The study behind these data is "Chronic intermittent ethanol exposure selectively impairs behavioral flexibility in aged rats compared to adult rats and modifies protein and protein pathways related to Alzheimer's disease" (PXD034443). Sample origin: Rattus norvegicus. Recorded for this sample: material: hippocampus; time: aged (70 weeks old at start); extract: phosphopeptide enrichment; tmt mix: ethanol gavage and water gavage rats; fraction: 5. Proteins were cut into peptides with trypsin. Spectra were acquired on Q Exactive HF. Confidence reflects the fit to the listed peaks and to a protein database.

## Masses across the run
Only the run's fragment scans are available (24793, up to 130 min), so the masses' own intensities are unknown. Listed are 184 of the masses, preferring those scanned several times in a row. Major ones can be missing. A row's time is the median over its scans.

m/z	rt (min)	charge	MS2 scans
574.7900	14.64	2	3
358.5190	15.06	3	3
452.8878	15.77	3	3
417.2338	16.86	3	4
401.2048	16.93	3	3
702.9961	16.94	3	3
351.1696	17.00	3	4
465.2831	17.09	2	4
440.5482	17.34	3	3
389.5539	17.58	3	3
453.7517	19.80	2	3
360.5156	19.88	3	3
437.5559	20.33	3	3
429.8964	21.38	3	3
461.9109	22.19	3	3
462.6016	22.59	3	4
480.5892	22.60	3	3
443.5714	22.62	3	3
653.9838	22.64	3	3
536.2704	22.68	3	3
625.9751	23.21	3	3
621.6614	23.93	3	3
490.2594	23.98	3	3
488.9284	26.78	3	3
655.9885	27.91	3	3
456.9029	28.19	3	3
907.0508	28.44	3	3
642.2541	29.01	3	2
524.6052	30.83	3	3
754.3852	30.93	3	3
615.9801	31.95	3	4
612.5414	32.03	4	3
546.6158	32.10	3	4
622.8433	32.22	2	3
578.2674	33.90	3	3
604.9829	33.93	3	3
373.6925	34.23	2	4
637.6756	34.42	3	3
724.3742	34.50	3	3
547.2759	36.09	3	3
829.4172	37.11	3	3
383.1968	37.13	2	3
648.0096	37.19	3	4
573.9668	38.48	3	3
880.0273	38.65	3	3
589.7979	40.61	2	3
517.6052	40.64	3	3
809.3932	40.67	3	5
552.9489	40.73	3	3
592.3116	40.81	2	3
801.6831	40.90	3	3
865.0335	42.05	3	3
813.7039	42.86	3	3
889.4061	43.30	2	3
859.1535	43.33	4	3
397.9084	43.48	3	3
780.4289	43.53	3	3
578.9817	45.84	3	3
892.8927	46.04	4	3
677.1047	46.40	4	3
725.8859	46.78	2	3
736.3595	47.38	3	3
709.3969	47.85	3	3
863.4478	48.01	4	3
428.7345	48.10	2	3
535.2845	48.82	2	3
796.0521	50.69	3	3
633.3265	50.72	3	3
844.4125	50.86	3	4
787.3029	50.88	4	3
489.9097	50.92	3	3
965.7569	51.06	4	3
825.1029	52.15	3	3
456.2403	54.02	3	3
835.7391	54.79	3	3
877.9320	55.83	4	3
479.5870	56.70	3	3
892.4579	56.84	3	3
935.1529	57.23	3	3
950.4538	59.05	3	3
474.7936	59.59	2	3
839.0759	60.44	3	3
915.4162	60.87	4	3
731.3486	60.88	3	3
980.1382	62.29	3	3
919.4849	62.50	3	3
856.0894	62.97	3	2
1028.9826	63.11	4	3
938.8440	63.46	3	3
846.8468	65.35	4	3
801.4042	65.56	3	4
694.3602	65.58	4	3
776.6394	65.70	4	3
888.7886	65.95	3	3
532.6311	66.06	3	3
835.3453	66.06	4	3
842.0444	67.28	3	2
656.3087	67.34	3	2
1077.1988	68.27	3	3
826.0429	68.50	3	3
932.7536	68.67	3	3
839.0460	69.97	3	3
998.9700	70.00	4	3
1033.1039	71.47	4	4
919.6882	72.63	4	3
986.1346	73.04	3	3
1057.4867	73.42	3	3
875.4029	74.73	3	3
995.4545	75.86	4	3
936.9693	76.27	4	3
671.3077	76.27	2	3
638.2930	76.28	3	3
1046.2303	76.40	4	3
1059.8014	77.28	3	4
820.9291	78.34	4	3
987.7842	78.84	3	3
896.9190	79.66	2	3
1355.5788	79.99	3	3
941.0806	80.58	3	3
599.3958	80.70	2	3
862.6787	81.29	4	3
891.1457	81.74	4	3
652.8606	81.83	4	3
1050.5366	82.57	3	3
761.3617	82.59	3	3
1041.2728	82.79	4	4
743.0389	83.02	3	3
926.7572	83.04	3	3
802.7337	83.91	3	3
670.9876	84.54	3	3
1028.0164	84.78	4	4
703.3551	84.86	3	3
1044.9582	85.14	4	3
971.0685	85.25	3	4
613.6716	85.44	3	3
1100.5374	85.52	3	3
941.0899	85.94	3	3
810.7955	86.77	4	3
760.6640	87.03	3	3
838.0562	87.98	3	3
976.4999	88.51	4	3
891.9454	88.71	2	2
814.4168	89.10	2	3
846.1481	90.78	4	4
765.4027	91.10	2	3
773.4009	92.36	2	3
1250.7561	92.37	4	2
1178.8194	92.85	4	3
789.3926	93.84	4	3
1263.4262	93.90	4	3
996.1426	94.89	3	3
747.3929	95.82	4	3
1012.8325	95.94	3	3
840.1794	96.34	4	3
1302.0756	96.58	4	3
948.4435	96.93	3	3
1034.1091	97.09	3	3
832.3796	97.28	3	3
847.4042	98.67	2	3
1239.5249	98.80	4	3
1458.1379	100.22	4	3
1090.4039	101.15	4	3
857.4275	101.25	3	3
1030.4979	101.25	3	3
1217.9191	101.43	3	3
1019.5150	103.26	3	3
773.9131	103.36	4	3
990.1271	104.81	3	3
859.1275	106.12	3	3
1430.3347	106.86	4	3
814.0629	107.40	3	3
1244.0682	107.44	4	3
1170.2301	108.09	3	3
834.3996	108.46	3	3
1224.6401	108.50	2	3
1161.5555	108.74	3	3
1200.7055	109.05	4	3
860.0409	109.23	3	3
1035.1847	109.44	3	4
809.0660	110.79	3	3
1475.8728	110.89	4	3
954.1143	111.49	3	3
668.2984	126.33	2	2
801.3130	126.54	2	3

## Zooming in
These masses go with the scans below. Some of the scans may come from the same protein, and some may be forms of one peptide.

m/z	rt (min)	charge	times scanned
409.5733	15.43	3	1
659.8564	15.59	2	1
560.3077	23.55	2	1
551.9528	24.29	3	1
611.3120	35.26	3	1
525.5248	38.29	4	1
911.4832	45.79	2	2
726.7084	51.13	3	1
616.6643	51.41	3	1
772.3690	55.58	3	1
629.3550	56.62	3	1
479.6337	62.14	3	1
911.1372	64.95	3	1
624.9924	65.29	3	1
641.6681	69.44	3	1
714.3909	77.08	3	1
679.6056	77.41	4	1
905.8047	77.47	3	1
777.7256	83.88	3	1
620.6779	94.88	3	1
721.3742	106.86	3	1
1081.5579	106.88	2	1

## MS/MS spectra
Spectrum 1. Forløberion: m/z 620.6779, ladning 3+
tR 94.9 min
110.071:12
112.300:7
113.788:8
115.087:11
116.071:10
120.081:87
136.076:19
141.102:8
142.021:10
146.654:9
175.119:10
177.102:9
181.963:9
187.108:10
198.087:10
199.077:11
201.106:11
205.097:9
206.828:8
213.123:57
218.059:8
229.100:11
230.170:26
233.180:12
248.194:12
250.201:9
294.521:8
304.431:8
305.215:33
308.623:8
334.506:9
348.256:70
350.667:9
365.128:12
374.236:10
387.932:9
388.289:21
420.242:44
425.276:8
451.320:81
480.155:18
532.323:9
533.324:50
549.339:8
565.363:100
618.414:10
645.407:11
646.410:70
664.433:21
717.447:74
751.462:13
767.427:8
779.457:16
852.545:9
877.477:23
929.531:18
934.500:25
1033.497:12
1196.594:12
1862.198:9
ID: (tmtpro)-DIIAC(cam)GFDVNK(tmtpro), probability 99%
Source protein: Tryptophan--tRNA ligase, cytoplasmic (Wars1, Q6P7B0)
Peak identities: [(451.320, "y1"), (565.363, "y2"), (664.433, "y3"), (779.457, "y4"), (420.242, "b1"), (533.324, "b2"), (646.410, "b3"), (717.447, "b4"), (877.477, "b5"), (934.500, "b6"), (1196.594, "b8"), (618.414, "a3"), (177.102, "int. GF-CO"), (205.097, "int. GF"), (218.059, "int. C(cam)G"), (365.128, "int. C(cam)GF"), (480.155, "int. C(cam)GFD"), (120.081, "imm(F)"), (305.215, "cleaved tag")]

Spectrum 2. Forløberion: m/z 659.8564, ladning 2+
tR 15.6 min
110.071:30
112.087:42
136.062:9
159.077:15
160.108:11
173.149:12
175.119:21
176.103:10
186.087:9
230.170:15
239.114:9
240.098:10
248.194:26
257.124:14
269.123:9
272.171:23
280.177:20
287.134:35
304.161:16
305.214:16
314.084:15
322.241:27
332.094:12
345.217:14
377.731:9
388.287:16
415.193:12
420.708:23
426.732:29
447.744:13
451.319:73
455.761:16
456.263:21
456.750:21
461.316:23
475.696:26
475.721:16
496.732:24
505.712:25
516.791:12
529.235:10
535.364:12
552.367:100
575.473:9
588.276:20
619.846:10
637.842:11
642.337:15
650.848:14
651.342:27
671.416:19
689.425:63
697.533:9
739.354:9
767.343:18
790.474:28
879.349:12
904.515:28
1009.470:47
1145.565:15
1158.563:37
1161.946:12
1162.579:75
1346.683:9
ID: TGQQNTHTK(tmtpro), probability 99%
Source protein: Neurofibromin (Nf1, P97526)
Peak identities: [(451.319, "y1"), (552.367, "y2"), (689.425, "y3"), (790.474, "y4"), (904.515, "y5"), (516.791, "y6^2"), (159.077, "b2"), (287.134, "b3"), (415.193, "b4"), (529.235, "b5"), (767.343, "b7"), (671.416, "y3-H2O"), (269.123, "b3-H2O"), (650.848, "parent-H2O^2"), (651.342, "parent-NH3^2"), (110.071, "imm(H)"), (305.214, "cleaved tag")]

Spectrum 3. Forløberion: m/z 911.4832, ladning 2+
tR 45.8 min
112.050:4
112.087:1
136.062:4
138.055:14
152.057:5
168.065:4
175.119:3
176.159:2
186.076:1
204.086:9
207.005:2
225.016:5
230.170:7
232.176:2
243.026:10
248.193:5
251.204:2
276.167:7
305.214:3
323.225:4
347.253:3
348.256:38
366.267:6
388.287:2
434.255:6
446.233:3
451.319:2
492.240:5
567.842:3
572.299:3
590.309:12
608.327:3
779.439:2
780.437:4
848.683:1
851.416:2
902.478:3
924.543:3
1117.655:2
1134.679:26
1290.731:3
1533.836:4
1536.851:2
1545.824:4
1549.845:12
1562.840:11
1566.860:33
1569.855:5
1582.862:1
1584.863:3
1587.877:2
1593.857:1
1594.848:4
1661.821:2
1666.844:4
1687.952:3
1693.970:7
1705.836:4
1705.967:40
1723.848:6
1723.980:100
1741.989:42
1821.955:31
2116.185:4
ID: (tmtpro)-ESS(ph)PLK(tmtpro)SETR, probability 80%; (tmtpro)-ES(ph)SPLK(tmtpro)SETR, probability 15%
These differ only in where the modification sits.
Source protein: DmX-like protein 1 (Dmxl1, A0A8I5ZU67)
Peak identities for the first candidate: [(175.119, "y1"), (276.167, "y2"), (492.240, "y4"), (924.543, "y5"), (1134.679, "y7"), (567.842, "y7^2"), (434.255, "b1"), (1117.655, "y7-NH3"), (1290.731, "y9-H3PO4"), (590.309, "b3-H3PO4"), (902.478, "parent-H2O^2"), (1821.955, "parent"), (112.087, "imm(R-NH3)"), (305.214, "cleaved tag")]

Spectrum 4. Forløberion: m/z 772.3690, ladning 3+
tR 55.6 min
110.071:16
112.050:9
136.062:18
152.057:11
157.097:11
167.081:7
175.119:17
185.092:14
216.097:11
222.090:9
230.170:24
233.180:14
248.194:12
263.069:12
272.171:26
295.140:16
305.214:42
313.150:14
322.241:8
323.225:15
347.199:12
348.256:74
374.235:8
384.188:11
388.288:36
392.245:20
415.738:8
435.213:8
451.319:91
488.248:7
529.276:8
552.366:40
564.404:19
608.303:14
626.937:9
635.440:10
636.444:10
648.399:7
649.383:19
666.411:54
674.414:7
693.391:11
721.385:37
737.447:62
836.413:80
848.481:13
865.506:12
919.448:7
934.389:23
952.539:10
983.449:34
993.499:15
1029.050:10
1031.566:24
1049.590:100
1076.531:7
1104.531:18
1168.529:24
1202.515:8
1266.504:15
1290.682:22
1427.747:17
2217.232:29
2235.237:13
ID: (tmtpro)-SM(ox)S(ph)LDM(ox)GQPSQANTK(tmtpro), probability 95%
Source protein: Neurofibromin (Nf1, P97526)
Peak identities: [(451.319, "y1"), (552.366, "y2"), (666.411, "y3"), (737.447, "y4"), (865.506, "y5"), (952.539, "y6"), (1049.590, "y7"), (392.245, "b1"), (934.389, "b5"), (1266.504, "b8"), (648.399, "y3-H2O"), (649.383, "y3-NH3"), (848.481, "y5-NH3"), (608.303, "b3-H3PO4"), (721.385, "b4-H3PO4"), (836.413, "b5-H3PO4"), (983.449, "b6-H3PO4"), (1168.529, "b8-H3PO4"), (1202.515, "b8-CH4SO"), (157.097, "int. PS-CO"), (167.081, "int. PS-H2O"), (185.092, "int. PS"), (216.097, "int. SQ"), (263.069, "int. DM(ox)"), (295.140, "int. QPS-H2O"), (313.150, "int. QPS"), (384.188, "int. PSQA"), (305.214, "cleaved tag")]

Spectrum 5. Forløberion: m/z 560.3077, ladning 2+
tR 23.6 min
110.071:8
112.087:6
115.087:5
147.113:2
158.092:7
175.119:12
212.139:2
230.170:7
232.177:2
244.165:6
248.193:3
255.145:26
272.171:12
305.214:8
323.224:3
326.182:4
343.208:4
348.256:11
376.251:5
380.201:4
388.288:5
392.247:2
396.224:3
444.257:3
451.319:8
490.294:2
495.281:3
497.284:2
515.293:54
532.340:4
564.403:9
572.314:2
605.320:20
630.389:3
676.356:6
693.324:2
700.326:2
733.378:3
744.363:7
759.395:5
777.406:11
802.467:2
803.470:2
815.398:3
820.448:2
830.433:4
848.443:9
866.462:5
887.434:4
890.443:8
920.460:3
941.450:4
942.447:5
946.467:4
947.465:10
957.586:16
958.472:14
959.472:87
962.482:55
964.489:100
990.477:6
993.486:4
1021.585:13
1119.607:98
ID: (tmtpro)-AGGDATAPR, probability 99%
Source protein: Large ribosomal subunit protein eL6 (Rpl6, P21533)
Peak identities: [(175.119, "y1"), (272.171, "y2"), (343.208, "y3"), (444.257, "y4"), (515.293, "y5"), (744.363, "y8"), (376.251, "b1"), (490.294, "b3"), (605.320, "b4"), (676.356, "b5"), (777.406, "b6"), (848.443, "b7"), (158.092, "y1-NH3"), (255.145, "y2-NH3"), (326.182, "y3-NH3"), (497.284, "y5-H2O"), (759.395, "b6-H2O"), (830.433, "b7-H2O"), (348.256, "a1"), (820.448, "a7"), (1119.607, "parent"), (112.087, "imm(R-NH3)"), (305.214, "cleaved tag")]

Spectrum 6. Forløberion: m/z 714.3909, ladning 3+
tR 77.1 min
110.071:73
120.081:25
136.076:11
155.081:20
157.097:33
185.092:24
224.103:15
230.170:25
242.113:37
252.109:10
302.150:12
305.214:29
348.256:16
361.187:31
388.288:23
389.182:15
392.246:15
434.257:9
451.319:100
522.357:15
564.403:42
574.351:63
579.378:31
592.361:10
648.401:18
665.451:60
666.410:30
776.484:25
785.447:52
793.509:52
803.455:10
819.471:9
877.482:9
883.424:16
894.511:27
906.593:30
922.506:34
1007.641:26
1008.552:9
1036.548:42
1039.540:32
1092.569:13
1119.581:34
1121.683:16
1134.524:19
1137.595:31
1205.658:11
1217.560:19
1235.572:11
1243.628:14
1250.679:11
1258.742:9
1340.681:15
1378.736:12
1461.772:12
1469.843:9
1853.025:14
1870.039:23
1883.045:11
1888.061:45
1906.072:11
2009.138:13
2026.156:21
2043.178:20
ID: (tmtpro)-SLS(ph)PNHNTLQTLK(tmtpro), probability 99%
Source protein: RCR-type E3 ubiquitin transferase (Mycbp2, A0A8I6A2N3)
Peak identities: [(451.319, "y1"), (564.403, "y2"), (665.451, "y3"), (793.509, "y4"), (906.593, "y5"), (1007.641, "y6"), (1121.683, "y7"), (1258.742, "y8"), (1469.843, "y10"), (392.246, "b1"), (883.424, "b5"), (1134.524, "b7"), (1235.572, "b8"), (776.484, "y4-NH3"), (574.351, "b3-H3PO4"), (785.447, "b5-H3PO4"), (922.506, "b6-H3PO4"), (1036.548, "b7-H3PO4"), (1137.595, "b8-H3PO4"), (1217.560, "b8-H2O"), (1250.679, "b9-H3PO4"), (1378.736, "b10-H3PO4"), (252.109, "int. NH"), (110.071, "imm(H)"), (305.214, "cleaved tag")]

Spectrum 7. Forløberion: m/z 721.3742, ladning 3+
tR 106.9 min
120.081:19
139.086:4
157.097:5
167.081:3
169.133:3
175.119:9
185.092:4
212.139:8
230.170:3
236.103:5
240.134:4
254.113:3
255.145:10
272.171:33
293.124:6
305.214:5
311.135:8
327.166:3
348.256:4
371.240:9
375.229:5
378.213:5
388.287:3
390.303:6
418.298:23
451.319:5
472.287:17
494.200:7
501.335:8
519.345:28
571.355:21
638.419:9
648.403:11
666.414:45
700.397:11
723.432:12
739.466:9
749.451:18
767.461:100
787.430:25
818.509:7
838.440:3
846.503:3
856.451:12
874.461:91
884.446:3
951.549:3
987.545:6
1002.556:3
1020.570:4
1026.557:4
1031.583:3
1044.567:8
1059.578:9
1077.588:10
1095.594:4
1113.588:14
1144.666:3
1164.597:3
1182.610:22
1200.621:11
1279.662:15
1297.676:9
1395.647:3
ID: (tmtpro)-ITFTPSS(ph)GISSEVTVPR, probability 98%
Source protein: Tenascin-R (Tnr, Q05546)
Peak identities: [(175.119, "y1"), (272.171, "y2"), (371.240, "y3"), (472.287, "y4"), (571.355, "y5"), (700.397, "y6"), (787.430, "y7"), (874.461, "y8"), (987.545, "y9"), (1044.567, "y10"), (1395.647, "y13"), (418.298, "b1"), (519.345, "b2"), (666.414, "b3"), (767.461, "b4"), (951.549, "b6"), (255.145, "y2-NH3"), (856.451, "y8-H2O"), (1026.557, "y10-H2O"), (1113.588, "y11-H3PO4"), (1200.621, "y12-H3PO4"), (1297.676, "y13-H3PO4"), (501.335, "b2-H2O"), (648.403, "b3-H2O"), (749.451, "b4-H2O"), (846.503, "b5-H2O"), (1020.570, "b7-H3PO4"), (1077.588, "b8-H3PO4"), (390.303, "a1"), (638.419, "a3"), (739.466, "a4"), (157.097, "int. PS-CO"), (167.081, "int. PS-H2O"), (185.092, "int. PS"), (120.081, "imm(F)"), (305.214, "cleaved tag")]

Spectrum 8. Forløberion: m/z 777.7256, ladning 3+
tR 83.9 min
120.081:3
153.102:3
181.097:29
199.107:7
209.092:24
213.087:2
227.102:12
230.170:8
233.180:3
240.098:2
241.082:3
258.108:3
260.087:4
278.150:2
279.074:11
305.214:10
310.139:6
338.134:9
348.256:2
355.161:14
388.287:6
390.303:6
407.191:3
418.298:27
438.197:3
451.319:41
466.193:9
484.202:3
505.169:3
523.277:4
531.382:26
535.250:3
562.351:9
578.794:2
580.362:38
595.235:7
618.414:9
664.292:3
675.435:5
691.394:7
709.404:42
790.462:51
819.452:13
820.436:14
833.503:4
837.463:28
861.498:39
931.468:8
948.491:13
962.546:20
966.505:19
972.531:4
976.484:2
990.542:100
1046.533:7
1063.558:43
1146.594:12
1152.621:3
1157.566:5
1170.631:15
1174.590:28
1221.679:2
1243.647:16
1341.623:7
ID: (tmtpro)-LISGDAEPT(ph)PEQEEK(tmtpro), probability 99%
Source protein: RCR-type E3 ubiquitin transferase (Mycbp2, A0A8I6A2N3)
Peak identities: [(451.319, "y1"), (580.362, "y2"), (709.404, "y3"), (837.463, "y4"), (966.505, "y5"), (1063.558, "y6"), (1341.623, "y8"), (418.298, "b1"), (531.382, "b2"), (618.414, "b3"), (675.435, "b4"), (790.462, "b5"), (861.498, "b6"), (990.542, "b7"), (562.351, "y2-H2O"), (691.394, "y3-H2O"), (819.452, "y4-H2O"), (820.436, "y4-NH3"), (948.491, "y5-H2O"), (1046.533, "y6-NH3"), (523.277, "y6-H2O^2"), (1146.594, "y7-H3PO4"), (1243.647, "y8-H3PO4"), (972.531, "b7-H2O"), (1170.631, "b9-H3PO4"), (390.303, "a1"), (833.503, "a6"), (962.546, "a7"), (199.107, "int. EP-CO"), (209.092, "int. EP-H2O"), (227.102, "int. EP"), (240.098, "int. EQ-H2O"), (258.108, "int. EQ"), (260.087, "int. SGD"), (279.074, "int. PT(ph)"), (355.161, "int. PEQ"), (484.202, "int. PEQE"), (505.169, "int. EPT(ph)P"), (305.214, "cleaved tag")]

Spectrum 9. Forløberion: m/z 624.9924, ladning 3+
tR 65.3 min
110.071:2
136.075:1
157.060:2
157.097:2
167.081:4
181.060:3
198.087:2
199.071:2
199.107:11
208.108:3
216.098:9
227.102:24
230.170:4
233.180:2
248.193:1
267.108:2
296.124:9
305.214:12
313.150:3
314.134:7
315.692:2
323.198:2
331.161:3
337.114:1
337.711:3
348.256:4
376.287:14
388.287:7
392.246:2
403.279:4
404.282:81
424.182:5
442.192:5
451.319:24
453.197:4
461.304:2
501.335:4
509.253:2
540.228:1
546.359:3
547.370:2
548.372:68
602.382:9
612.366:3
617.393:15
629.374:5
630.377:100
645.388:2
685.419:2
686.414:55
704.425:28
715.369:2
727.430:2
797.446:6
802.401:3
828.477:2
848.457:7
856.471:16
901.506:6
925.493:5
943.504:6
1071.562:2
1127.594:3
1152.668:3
ID: (tmtpro)-VPEPESQSS(ph)PK(tmtpro), probability 99%
Source protein: PAN2-PAN3 deadenylation complex catalytic subunit Pan2 (Pan2, Q6IE70)
Peak identities: [(451.319, "y1"), (548.372, "y2"), (715.369, "y3"), (802.401, "y4"), (509.253, "y6^2"), (404.282, "b1"), (501.335, "b2"), (630.377, "b3"), (727.430, "b4"), (856.471, "b5"), (943.504, "b6"), (1071.562, "b7"), (617.393, "y3-H3PO4"), (704.425, "y4-H3PO4"), (612.366, "b3-H2O"), (925.493, "b6-H2O"), (376.287, "a1"), (602.382, "a3"), (828.477, "a5"), (198.087, "int. SQ-H2O"), (199.107, "int. PE-CO"), (216.098, "int. SQ"), (227.102, "int. PE"), (296.124, "int. PES-H2O"), (314.134, "int. PES"), (442.192, "int. PESQ"), (453.197, "int. PEPE"), (540.228, "int. PEPES"), (305.214, "cleaved tag")]

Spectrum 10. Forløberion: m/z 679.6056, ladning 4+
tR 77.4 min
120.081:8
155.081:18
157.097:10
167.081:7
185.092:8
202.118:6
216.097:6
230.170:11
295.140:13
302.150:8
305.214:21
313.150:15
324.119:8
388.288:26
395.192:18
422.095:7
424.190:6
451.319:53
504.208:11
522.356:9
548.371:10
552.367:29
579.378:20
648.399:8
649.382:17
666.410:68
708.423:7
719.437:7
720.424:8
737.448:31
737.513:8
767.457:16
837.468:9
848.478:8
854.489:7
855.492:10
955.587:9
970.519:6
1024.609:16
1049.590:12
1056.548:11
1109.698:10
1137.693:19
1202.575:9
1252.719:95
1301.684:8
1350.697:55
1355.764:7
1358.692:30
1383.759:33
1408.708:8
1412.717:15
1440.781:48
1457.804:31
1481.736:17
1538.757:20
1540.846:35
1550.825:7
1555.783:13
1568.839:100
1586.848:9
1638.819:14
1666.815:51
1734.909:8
Relative to scan 4, this peptide measures about 400.31 Da heavier. Recurring here: that scan's y1, y2, y3, y4 and y7. Shifted by that mass: scan 4's b8 to 1666.815 (b9 here).
ID: (tmtpro)-K(tmtpro)SMS(ph)LDMGQPSQANTK(tmtpro), probability 95%
Source protein: Neurofibromin (Nf1, P97526)
Peak identities: [(451.319, "y1"), (552.367, "y2"), (666.410, "y3"), (737.448, "y4"), (1049.590, "y7"), (737.513, "b1"), (955.587, "b3"), (1350.697, "b6"), (1481.736, "b7"), (1538.757, "b8"), (1666.815, "b9"), (648.399, "y3-H2O"), (649.382, "y3-NH3"), (719.437, "y4-H2O"), (720.424, "y4-NH3"), (848.478, "y5-NH3"), (1024.609, "b4-H3PO4"), (1137.693, "b5-H3PO4"), (1252.719, "b6-H3PO4"), (1383.759, "b7-H3PO4"), (1440.781, "b8-H3PO4"), (1568.839, "b9-H3PO4"), (1638.819, "a9"), (157.097, "int. PS-CO"), (167.081, "int. PS-H2O"), (185.092, "int. PS"), (216.097, "int. SQ"), (295.140, "int. QPS-H2O"), (313.150, "int. QPS"), (305.214, "cleaved tag")]

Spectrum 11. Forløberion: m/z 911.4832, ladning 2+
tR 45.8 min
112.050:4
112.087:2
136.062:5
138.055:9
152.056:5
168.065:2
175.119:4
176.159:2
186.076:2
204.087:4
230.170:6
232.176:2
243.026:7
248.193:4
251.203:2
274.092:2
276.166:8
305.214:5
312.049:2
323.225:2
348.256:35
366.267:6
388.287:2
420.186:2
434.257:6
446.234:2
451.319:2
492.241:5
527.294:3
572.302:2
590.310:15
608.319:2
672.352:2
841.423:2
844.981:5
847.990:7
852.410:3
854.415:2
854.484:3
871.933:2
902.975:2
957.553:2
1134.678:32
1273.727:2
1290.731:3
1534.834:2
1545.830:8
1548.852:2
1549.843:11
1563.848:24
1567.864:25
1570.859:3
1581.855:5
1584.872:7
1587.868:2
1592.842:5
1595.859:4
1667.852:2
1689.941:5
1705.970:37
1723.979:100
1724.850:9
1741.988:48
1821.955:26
ID: (tmtpro)-ESS(ph)PLK(tmtpro)SETR, probability 80%; (tmtpro)-ES(ph)SPLK(tmtpro)SETR, probability 20%
These differ only in where the modification sits.
Source protein: DmX-like protein 1 (Dmxl1, A0A8I5ZU67)
Peak identities for the first candidate: [(175.119, "y1"), (276.166, "y2"), (492.241, "y4"), (1134.678, "y7"), (434.257, "b1"), (1290.731, "y9-H3PO4"), (590.310, "b3-H3PO4"), (902.975, "parent-NH3^2"), (1821.955, "parent"), (112.087, "imm(R-NH3)"), (305.214, "cleaved tag")]

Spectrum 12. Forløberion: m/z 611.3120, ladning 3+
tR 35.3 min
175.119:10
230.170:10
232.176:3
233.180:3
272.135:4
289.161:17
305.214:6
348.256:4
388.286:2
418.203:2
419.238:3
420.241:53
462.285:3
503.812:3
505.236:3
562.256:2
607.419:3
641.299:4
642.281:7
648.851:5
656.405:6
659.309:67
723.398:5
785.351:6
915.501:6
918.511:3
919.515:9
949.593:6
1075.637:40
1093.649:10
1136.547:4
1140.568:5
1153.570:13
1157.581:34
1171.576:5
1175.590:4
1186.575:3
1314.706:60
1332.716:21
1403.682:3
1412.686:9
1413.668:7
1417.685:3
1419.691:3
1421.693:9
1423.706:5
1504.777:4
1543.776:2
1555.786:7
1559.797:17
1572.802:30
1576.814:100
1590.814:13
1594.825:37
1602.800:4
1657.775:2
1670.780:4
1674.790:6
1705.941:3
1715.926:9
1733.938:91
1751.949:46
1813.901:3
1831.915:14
ID: (tmtpro)-DPK(tmtpro)GS(ph)PGSENR, probability 99%
Source protein: RCR-type E3 ubiquitin transferase (Mycbp2, A0A8I6A2N3)
Peak identities: [(175.119, "y1"), (289.161, "y2"), (418.203, "y3"), (505.236, "y4"), (562.256, "y5"), (659.309, "y6"), (1412.686, "y10"), (420.241, "b1"), (949.593, "b3"), (503.812, "b4^2"), (272.135, "y2-NH3"), (641.299, "y6-H2O"), (642.281, "y6-NH3"), (785.351, "y8-H3PO4"), (1314.706, "y10-H3PO4"), (1075.637, "b5-H3PO4"), (723.398, "b9-H3PO4^2"), (1831.915, "parent"), (305.214, "cleaved tag")]

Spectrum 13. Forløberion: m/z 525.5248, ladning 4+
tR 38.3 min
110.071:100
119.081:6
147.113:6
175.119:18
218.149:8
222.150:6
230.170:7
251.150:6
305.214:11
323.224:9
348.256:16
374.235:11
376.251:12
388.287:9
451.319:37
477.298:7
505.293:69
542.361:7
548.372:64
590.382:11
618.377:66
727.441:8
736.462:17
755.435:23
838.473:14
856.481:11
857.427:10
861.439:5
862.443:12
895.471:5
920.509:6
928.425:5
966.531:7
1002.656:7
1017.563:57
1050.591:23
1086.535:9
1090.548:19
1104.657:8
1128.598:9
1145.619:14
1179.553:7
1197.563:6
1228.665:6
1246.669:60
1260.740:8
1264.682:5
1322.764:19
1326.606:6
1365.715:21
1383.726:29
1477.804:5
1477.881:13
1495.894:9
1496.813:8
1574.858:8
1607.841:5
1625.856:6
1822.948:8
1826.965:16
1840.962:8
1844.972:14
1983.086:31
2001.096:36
ID: (tmtpro)-AEIHTQPS(ph)DK(tmtpro)ER, probability 99%
Source protein: Integrin subunit alpha 6 (Itga6, G3V667)
Peak identities: [(175.119, "y1"), (736.462, "y3"), (376.251, "b1"), (505.293, "b2"), (618.377, "b3"), (755.435, "b4"), (856.481, "b5"), (920.509, "y5-H3PO4"), (1017.563, "y6-H3PO4"), (1145.619, "y7-H3PO4"), (1246.669, "y8-H3PO4"), (1383.726, "y9-H3PO4"), (1496.813, "y10-H3PO4"), (1625.856, "y11-H3PO4"), (838.473, "b5-H2O"), (966.531, "b6-H2O"), (348.256, "a1"), (477.298, "a2"), (590.382, "a3"), (727.441, "a4"), (251.150, "int. IH"), (110.071, "imm(H)"), (305.214, "cleaved tag")]

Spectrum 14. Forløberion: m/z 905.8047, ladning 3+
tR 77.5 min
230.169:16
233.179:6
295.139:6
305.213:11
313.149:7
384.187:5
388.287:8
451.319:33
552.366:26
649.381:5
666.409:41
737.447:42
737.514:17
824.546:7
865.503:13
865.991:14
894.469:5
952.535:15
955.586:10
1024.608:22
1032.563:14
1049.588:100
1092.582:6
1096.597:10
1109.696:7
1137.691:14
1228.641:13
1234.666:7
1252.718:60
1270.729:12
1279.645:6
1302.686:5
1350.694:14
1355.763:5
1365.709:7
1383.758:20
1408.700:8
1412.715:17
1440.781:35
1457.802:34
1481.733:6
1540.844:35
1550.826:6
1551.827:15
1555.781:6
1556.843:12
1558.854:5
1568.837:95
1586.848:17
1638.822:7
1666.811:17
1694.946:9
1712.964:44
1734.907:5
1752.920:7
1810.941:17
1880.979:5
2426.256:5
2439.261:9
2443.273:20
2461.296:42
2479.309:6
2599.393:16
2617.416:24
Same neutral mass as scan 10, in a different charge state and at about the same time. Shared peaks include scan 10's b6, b7, b9, y1, y2, y3, y4 and y7.
ID: (tmtpro)-K(tmtpro)SMS(ph)LDMGQPSQANTK(tmtpro), probability 99%
Source protein: Neurofibromin (Nf1, P97526)
Peak identities: [(451.319, "y1"), (552.366, "y2"), (666.409, "y3"), (737.447, "y4"), (865.503, "y5"), (952.535, "y6"), (1049.588, "y7"), (1234.666, "y9"), (1365.709, "y10"), (737.514, "b1"), (824.546, "b2"), (955.586, "b3"), (1350.694, "b6"), (1481.733, "b7"), (1666.811, "b9"), (649.381, "y3-NH3"), (1032.563, "y7-NH3"), (1024.608, "b4-H3PO4"), (1137.691, "b5-H3PO4"), (1252.718, "b6-H3PO4"), (1383.758, "b7-H3PO4"), (1440.781, "b8-H3PO4"), (1568.837, "b9-H3PO4"), (1752.920, "b11-H3PO4"), (1880.979, "b12-H3PO4"), (1638.822, "a9"), (295.139, "int. QPS-H2O"), (313.149, "int. QPS"), (384.187, "int. PSQA"), (305.213, "cleaved tag")]

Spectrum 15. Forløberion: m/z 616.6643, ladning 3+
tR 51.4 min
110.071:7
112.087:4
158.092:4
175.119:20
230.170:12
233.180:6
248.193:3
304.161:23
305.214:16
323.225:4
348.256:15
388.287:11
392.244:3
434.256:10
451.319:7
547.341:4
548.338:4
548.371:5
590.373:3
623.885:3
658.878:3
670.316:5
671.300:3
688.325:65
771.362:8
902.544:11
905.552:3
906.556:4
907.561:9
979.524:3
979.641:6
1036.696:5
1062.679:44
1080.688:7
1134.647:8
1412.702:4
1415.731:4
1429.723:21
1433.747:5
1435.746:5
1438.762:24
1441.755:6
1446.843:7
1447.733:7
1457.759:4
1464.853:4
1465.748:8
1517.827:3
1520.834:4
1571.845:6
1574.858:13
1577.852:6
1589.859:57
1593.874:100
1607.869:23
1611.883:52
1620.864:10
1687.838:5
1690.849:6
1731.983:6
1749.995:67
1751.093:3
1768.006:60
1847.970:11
ID: (tmtpro)-ELK(tmtpro)T(ph)PSAEER, probability 98%
Source protein: DDB1- and CUL4-associated factor 6 (Dcaf6, A0A8I5ZQH9)
Peak identities: [(175.119, "y1"), (304.161, "y2"), (688.325, "y6"), (434.256, "b1"), (547.341, "b2"), (979.641, "b3"), (158.092, "y1-NH3"), (670.316, "y6-H2O"), (671.300, "y6-NH3"), (771.362, "y7-H3PO4"), (658.878, "y9-H3PO4^2"), (1062.679, "b4-H3PO4"), (623.885, "b6-H3PO4^2"), (1446.843, "b8-H3PO4"), (1847.970, "parent"), (112.087, "imm(R-NH3)"), (305.214, "cleaved tag")]

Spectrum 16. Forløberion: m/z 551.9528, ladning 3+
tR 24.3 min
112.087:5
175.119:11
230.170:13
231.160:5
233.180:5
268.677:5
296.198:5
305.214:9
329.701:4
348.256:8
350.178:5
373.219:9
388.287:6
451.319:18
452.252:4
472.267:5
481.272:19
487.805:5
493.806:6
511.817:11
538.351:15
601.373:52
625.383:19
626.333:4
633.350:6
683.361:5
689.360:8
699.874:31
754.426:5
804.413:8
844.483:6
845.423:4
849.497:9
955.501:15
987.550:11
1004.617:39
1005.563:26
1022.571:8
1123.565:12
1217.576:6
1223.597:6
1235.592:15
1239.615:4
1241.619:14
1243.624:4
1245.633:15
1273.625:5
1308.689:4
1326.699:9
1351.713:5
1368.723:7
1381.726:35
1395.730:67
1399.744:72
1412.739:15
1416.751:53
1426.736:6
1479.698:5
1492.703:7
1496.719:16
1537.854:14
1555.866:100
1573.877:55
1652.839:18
ID: (tmtpro)-RGT(ph)GGSESSK(tmtpro), probability 90%
Source protein: Similar to SUN2 (Predicted), isoform CRA_a (Sun2, A6HST7)
Peak identities: [(451.319, "y1"), (538.351, "y2"), (625.383, "y3"), (754.426, "y4"), (955.501, "y7"), (231.160, "b1^2"), (350.178, "b3^2"), (601.373, "b3-H3PO4"), (329.701, "b4-H3PO4^2"), (112.087, "imm(R-NH3)"), (305.214, "cleaved tag")]

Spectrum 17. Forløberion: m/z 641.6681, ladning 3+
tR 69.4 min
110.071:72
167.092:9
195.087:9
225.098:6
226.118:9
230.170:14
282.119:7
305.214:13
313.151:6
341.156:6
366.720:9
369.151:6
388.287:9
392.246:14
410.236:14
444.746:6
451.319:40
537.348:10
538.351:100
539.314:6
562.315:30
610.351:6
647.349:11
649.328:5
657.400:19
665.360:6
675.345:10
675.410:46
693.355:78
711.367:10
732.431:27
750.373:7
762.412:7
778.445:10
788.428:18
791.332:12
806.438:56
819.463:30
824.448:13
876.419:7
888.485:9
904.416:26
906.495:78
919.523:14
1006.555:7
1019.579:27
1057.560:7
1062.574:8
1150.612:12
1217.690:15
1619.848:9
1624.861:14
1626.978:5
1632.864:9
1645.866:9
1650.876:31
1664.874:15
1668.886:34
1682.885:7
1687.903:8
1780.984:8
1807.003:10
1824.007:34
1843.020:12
ID: (tmtpro)-STS(ph)MLISSGHSK(tmtpro), probability 65%; (tmtpro)-ST(ph)SMLISSGHSK(tmtpro), probability 30%
These differ only in where the modification sits.
Source protein: DmX-like protein 1 (Dmxl1, A0A8I5ZU67)
Peak identities for the first candidate: [(451.319, "y1"), (538.351, "y2"), (675.410, "y3"), (732.431, "y4"), (366.720, "y4^2"), (819.463, "y5"), (410.236, "y5^2"), (906.495, "y6"), (1019.579, "y7"), (392.246, "b1"), (791.332, "b4"), (904.416, "b5"), (657.400, "y3-H2O"), (888.485, "y6-H2O"), (444.746, "y6-H2O^2"), (562.315, "b3-H3PO4"), (693.355, "b4-H3PO4"), (806.438, "b5-H3PO4"), (919.523, "b6-H3PO4"), (1006.555, "b7-H3PO4"), (1150.612, "b9-H3PO4"), (876.419, "a5"), (167.092, "int. GH-CO"), (195.087, "int. GH"), (225.098, "int. HS"), (282.119, "int. SGH"), (369.151, "int. SSGH"), (110.071, "imm(H)"), (305.214, "cleaved tag")]

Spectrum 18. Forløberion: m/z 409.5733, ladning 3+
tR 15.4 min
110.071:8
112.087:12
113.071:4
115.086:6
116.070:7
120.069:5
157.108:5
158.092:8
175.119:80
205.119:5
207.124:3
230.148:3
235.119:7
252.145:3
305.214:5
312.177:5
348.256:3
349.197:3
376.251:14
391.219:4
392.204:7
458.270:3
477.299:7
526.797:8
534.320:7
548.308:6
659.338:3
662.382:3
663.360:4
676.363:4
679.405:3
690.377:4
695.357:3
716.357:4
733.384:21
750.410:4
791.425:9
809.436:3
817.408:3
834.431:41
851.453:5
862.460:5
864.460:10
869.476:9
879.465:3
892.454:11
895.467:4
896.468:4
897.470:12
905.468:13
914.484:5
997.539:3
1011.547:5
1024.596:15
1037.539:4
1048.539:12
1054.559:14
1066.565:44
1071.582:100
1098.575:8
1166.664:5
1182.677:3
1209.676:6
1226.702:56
ID: (tmtpro)-ATGQRPHR, probability 99%
Source protein: Tryptophan--tRNA ligase, cytoplasmic (Wars1, Q6P7B0)
Peak identities: [(175.119, "y1"), (312.177, "y2"), (205.119, "y3^2"), (750.410, "y6"), (851.453, "y7"), (376.251, "b1"), (477.299, "b2"), (534.320, "b3"), (662.382, "b4"), (458.270, "b6^2"), (526.797, "b7^2"), (157.108, "y1-H2O"), (158.092, "y1-NH3"), (391.219, "y3-H2O"), (392.204, "y3-NH3"), (548.308, "y4-NH3"), (676.363, "y5-NH3"), (733.384, "y6-NH3"), (834.431, "y7-NH3"), (348.256, "a1"), (1226.702, "parent"), (110.071, "imm(H)"), (112.087, "imm(R-NH3)"), (305.214, "cleaved tag")]

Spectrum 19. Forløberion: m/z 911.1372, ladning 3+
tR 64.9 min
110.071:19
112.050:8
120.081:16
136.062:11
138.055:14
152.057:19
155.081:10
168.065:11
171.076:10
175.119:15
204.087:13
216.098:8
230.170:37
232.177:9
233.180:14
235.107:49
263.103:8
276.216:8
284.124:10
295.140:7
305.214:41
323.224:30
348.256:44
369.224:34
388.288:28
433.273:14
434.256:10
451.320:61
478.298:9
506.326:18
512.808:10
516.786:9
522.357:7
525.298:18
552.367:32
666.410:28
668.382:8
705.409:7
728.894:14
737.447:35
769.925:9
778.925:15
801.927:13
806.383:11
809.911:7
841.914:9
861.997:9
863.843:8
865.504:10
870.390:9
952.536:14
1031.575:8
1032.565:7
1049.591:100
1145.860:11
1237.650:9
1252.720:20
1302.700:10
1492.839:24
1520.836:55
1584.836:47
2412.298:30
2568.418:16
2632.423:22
Compared with scan 10, this peptide measures about 16.00 Da heavier. Shared peaks include scan 10's y1, y2, y3, y4 and y7.
ID: (tmtpro)-K(tmtpro)S(ph)MSLDM(ox)GQPSQANTK(tmtpro), probability 98%
Source protein: Neurofibromin (Nf1, P97526)
Peak identities: [(451.320, "y1"), (552.367, "y2"), (666.410, "y3"), (737.447, "y4"), (369.224, "y4^2"), (865.504, "y5"), (952.536, "y6"), (1049.591, "y7"), (525.298, "y7^2"), (841.914, "b9^2"), (1031.575, "y7-H2O"), (1032.565, "y7-NH3"), (516.786, "y7-NH3^2"), (512.808, "b4-H3PO4^2"), (1252.720, "b6-H3PO4"), (728.894, "b8-H3PO4^2"), (1584.836, "b9-H3PO4"), (305.214, "cleaved tag")]

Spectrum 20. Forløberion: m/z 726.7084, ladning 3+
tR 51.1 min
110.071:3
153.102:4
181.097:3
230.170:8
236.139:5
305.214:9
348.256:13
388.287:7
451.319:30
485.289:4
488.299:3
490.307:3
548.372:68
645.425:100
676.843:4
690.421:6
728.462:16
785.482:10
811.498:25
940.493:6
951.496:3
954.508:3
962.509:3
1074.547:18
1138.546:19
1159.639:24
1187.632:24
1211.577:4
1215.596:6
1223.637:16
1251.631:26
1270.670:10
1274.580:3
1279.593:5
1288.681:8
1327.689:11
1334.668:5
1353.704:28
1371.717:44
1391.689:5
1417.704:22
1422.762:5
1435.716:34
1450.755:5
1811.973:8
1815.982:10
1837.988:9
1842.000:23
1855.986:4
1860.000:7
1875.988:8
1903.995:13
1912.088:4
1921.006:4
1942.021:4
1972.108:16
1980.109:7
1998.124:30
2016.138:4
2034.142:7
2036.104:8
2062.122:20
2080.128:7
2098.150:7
ID: (tmtpro)-RQEM(ox)ESGITT(ph)PPK(tmtpro), probability 98%
Source protein: Neurofibromin (Nf1, P97526)
Peak identities: [(451.319, "y1"), (548.372, "y2"), (645.425, "y3"), (1138.546, "b7"), (1251.631, "b8"), (676.843, "b9^2"), (728.462, "y4-H3PO4"), (1074.547, "b7-CH4SO"), (1187.632, "b8-CH4SO"), (1288.681, "b9-CH4SO"), (1334.668, "b9-H2O"), (1435.716, "b10-H3PO4"), (690.421, "a3"), (1223.637, "a8"), (305.214, "cleaved tag")]

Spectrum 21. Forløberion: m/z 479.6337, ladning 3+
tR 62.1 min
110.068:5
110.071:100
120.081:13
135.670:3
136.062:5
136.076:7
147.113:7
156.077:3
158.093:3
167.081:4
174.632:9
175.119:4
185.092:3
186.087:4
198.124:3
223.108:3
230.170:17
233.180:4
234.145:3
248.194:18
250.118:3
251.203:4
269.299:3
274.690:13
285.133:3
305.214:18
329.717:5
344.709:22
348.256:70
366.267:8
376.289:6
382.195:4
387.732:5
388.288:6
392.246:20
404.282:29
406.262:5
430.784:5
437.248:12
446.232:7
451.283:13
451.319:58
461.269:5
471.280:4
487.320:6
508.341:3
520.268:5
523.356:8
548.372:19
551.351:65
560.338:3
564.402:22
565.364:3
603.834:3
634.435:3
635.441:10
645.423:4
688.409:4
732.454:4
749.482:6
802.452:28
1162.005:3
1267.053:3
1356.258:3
ID: (tmtpro)-VFHNALK(tmtpro), probability 99%
Source protein: Neurofibromin (Nf1, P97526)
Peak identities: [(451.319, "y1"), (564.402, "y2"), (635.441, "y3"), (749.482, "y4"), (404.282, "b1"), (551.351, "b2"), (688.409, "b3"), (344.709, "b3^2"), (802.452, "b4"), (437.248, "b5^2"), (732.454, "y4-NH3"), (376.289, "a1"), (523.356, "a2"), (158.093, "int. NA-CO"), (186.087, "int. NA"), (285.133, "int. FH"), (110.071, "imm(H)"), (120.081, "imm(F)"), (305.214, "cleaved tag")]

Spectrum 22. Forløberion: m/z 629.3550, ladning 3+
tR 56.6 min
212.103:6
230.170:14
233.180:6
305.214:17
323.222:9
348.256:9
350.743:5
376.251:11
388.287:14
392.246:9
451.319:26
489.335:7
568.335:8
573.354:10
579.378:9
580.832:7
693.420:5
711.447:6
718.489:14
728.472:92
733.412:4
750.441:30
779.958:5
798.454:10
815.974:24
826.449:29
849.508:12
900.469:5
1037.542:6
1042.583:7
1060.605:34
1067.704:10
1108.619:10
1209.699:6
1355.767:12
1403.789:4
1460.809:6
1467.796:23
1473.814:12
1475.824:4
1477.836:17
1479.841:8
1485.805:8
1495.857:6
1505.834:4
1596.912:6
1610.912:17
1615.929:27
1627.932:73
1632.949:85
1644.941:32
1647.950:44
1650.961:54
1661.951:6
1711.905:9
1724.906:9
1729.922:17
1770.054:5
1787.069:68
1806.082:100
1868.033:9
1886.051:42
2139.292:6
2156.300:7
ID: (tmtpro)-ALRT(ph)PNVGNQK(tmtpro), probability 99%
Source protein: DmX-like protein 1 (Dmxl1, A0A8I5ZU67)
Peak identities: [(451.319, "y1"), (579.378, "y2"), (693.420, "y3"), (750.441, "y4"), (849.508, "y5"), (1060.605, "y7"), (376.251, "b1"), (489.335, "b2"), (323.222, "b3^2"), (826.449, "b4"), (1037.542, "b6"), (733.412, "y4-NH3"), (728.472, "b4-H3PO4"), (1209.699, "b9-H3PO4"), (348.256, "a1"), (798.454, "a4"), (1886.051, "parent"), (305.214, "cleaved tag")]

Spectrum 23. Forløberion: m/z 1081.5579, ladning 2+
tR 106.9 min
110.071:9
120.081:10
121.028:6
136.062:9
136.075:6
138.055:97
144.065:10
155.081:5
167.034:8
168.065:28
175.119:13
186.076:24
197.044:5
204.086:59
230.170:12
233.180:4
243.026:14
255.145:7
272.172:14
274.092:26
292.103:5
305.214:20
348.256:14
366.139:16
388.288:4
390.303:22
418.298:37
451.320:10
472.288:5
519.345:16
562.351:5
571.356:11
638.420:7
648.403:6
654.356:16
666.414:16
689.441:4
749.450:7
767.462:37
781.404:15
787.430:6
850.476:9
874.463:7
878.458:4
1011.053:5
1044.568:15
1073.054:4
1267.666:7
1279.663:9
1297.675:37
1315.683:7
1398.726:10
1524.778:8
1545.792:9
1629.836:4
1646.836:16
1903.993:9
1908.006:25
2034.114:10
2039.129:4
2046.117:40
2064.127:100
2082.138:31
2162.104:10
Same neutral mass as scan 7, at another charge and at about the same time. Shared peaks include scan 7's b4, y1, y2, y4, y5, y7, y8 and y10.
ID: (tmtpro)-ITFTPSS(ph)GISSEVTVPR, probability 65%; (tmtpro)-ITFTPS(ph)SGISSEVTVPR, probability 30%
These differ only in where the modification sits.
Source protein: Tenascin-R (Tnr, Q05546)
Peak identities for the first candidate: [(175.119, "y1"), (272.172, "y2"), (472.288, "y4"), (571.356, "y5"), (787.430, "y7"), (874.463, "y8"), (1044.568, "y10"), (418.298, "b1"), (519.345, "b2"), (666.414, "b3"), (767.462, "b4"), (255.145, "y2-NH3"), (1297.675, "y13-H3PO4"), (1398.726, "y14-H3PO4"), (1545.792, "y15-H3PO4"), (1646.836, "y16-H3PO4"), (648.403, "b3-H2O"), (749.450, "b4-H2O"), (390.303, "a1"), (638.420, "a3"), (2162.104, "parent"), (120.081, "imm(F)"), (305.214, "cleaved tag")]

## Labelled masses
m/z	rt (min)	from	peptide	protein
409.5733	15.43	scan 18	(tmtpro)-ATGQRPHR	Wars1
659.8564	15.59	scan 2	TGQQNTHTK(tmtpro)	Nf1
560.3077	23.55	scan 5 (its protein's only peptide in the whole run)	(tmtpro)-AGGDATAPR	Rpl6 (rests on one peptide)
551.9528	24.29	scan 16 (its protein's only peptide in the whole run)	(tmtpro)-RGT(ph)GGSESSK(tmtpro)	Sun2 (rests on one peptide)
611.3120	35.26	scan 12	(tmtpro)-DPK(tmtpro)GS(ph)PGSENR	Mycbp2
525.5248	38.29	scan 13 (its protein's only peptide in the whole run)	(tmtpro)-AEIHTQPS(ph)DK(tmtpro)ER	Itga6 (rests on one peptide)
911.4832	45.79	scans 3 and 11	(tmtpro)-ESS(ph)PLK(tmtpro)SETR (site uncertain)	Dmxl1
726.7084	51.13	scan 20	(tmtpro)-RQEM(ox)ESGITT(ph)PPK(tmtpro)	Nf1
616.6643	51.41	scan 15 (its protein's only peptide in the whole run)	(tmtpro)-ELK(tmtpro)T(ph)PSAEER	Dcaf6 (rests on one peptide)
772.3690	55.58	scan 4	(tmtpro)-SM(ox)S(ph)LDM(ox)GQPSQANTK(tmtpro)	Nf1
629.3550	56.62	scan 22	(tmtpro)-ALRT(ph)PNVGNQK(tmtpro)	Dmxl1
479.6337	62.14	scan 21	(tmtpro)-VFHNALK(tmtpro)	Nf1
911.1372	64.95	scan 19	(tmtpro)-K(tmtpro)S(ph)MSLDM(ox)GQPSQANTK(tmtpro)	Nf1
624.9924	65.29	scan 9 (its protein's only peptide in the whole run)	(tmtpro)-VPEPESQSS(ph)PK(tmtpro)	Pan2 (rests on one peptide)
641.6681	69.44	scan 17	(tmtpro)-STS(ph)MLISSGHSK(tmtpro) (site uncertain)	Dmxl1
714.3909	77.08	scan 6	(tmtpro)-SLS(ph)PNHNTLQTLK(tmtpro)	Mycbp2
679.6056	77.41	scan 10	(tmtpro)-K(tmtpro)SMS(ph)LDMGQPSQANTK(tmtpro)	Nf1
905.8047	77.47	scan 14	(tmtpro)-K(tmtpro)SMS(ph)LDMGQPSQANTK(tmtpro)	Nf1
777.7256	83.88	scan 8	(tmtpro)-LISGDAEPT(ph)PEQEEK(tmtpro)	Mycbp2
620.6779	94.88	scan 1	(tmtpro)-DIIAC(cam)GFDVNK(tmtpro)	Wars1
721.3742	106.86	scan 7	(tmtpro)-ITFTPSS(ph)GISSEVTVPR	Tnr
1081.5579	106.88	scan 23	(tmtpro)-ITFTPSS(ph)GISSEVTVPR (site uncertain)	Tnr

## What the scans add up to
- Scans 1 and 18: 2 peptides of Tryptophan--tRNA ligase, cytoplasmic (Wars1, Q6P7B0). These scans cover residues 127-134 and 225-235 of its 481 residues.
- Scans 2, 4, 10, 14, 19, 20 and 21: 5 peptides of Neurofibromin (Nf1, P97526). These scans cover residues 25-33, 1720-1726, 2501-2516 and 2537-2549 of its 2820 residues.
- Scans 3, 11, 17 and 22: 3 peptides of DmX-like protein 1 (Dmxl1, A0A8I5ZU67). These scans cover residues 572-583, 660-670 and 1903-1912 of its 3064 residues.
- Scans 6, 8 and 12: 3 peptides of RCR-type E3 ubiquitin transferase (Mycbp2, A0A8I6A2N3). These scans cover residues 2978-2990, 3098-3108 and 4103-4117 of its 4865 residues.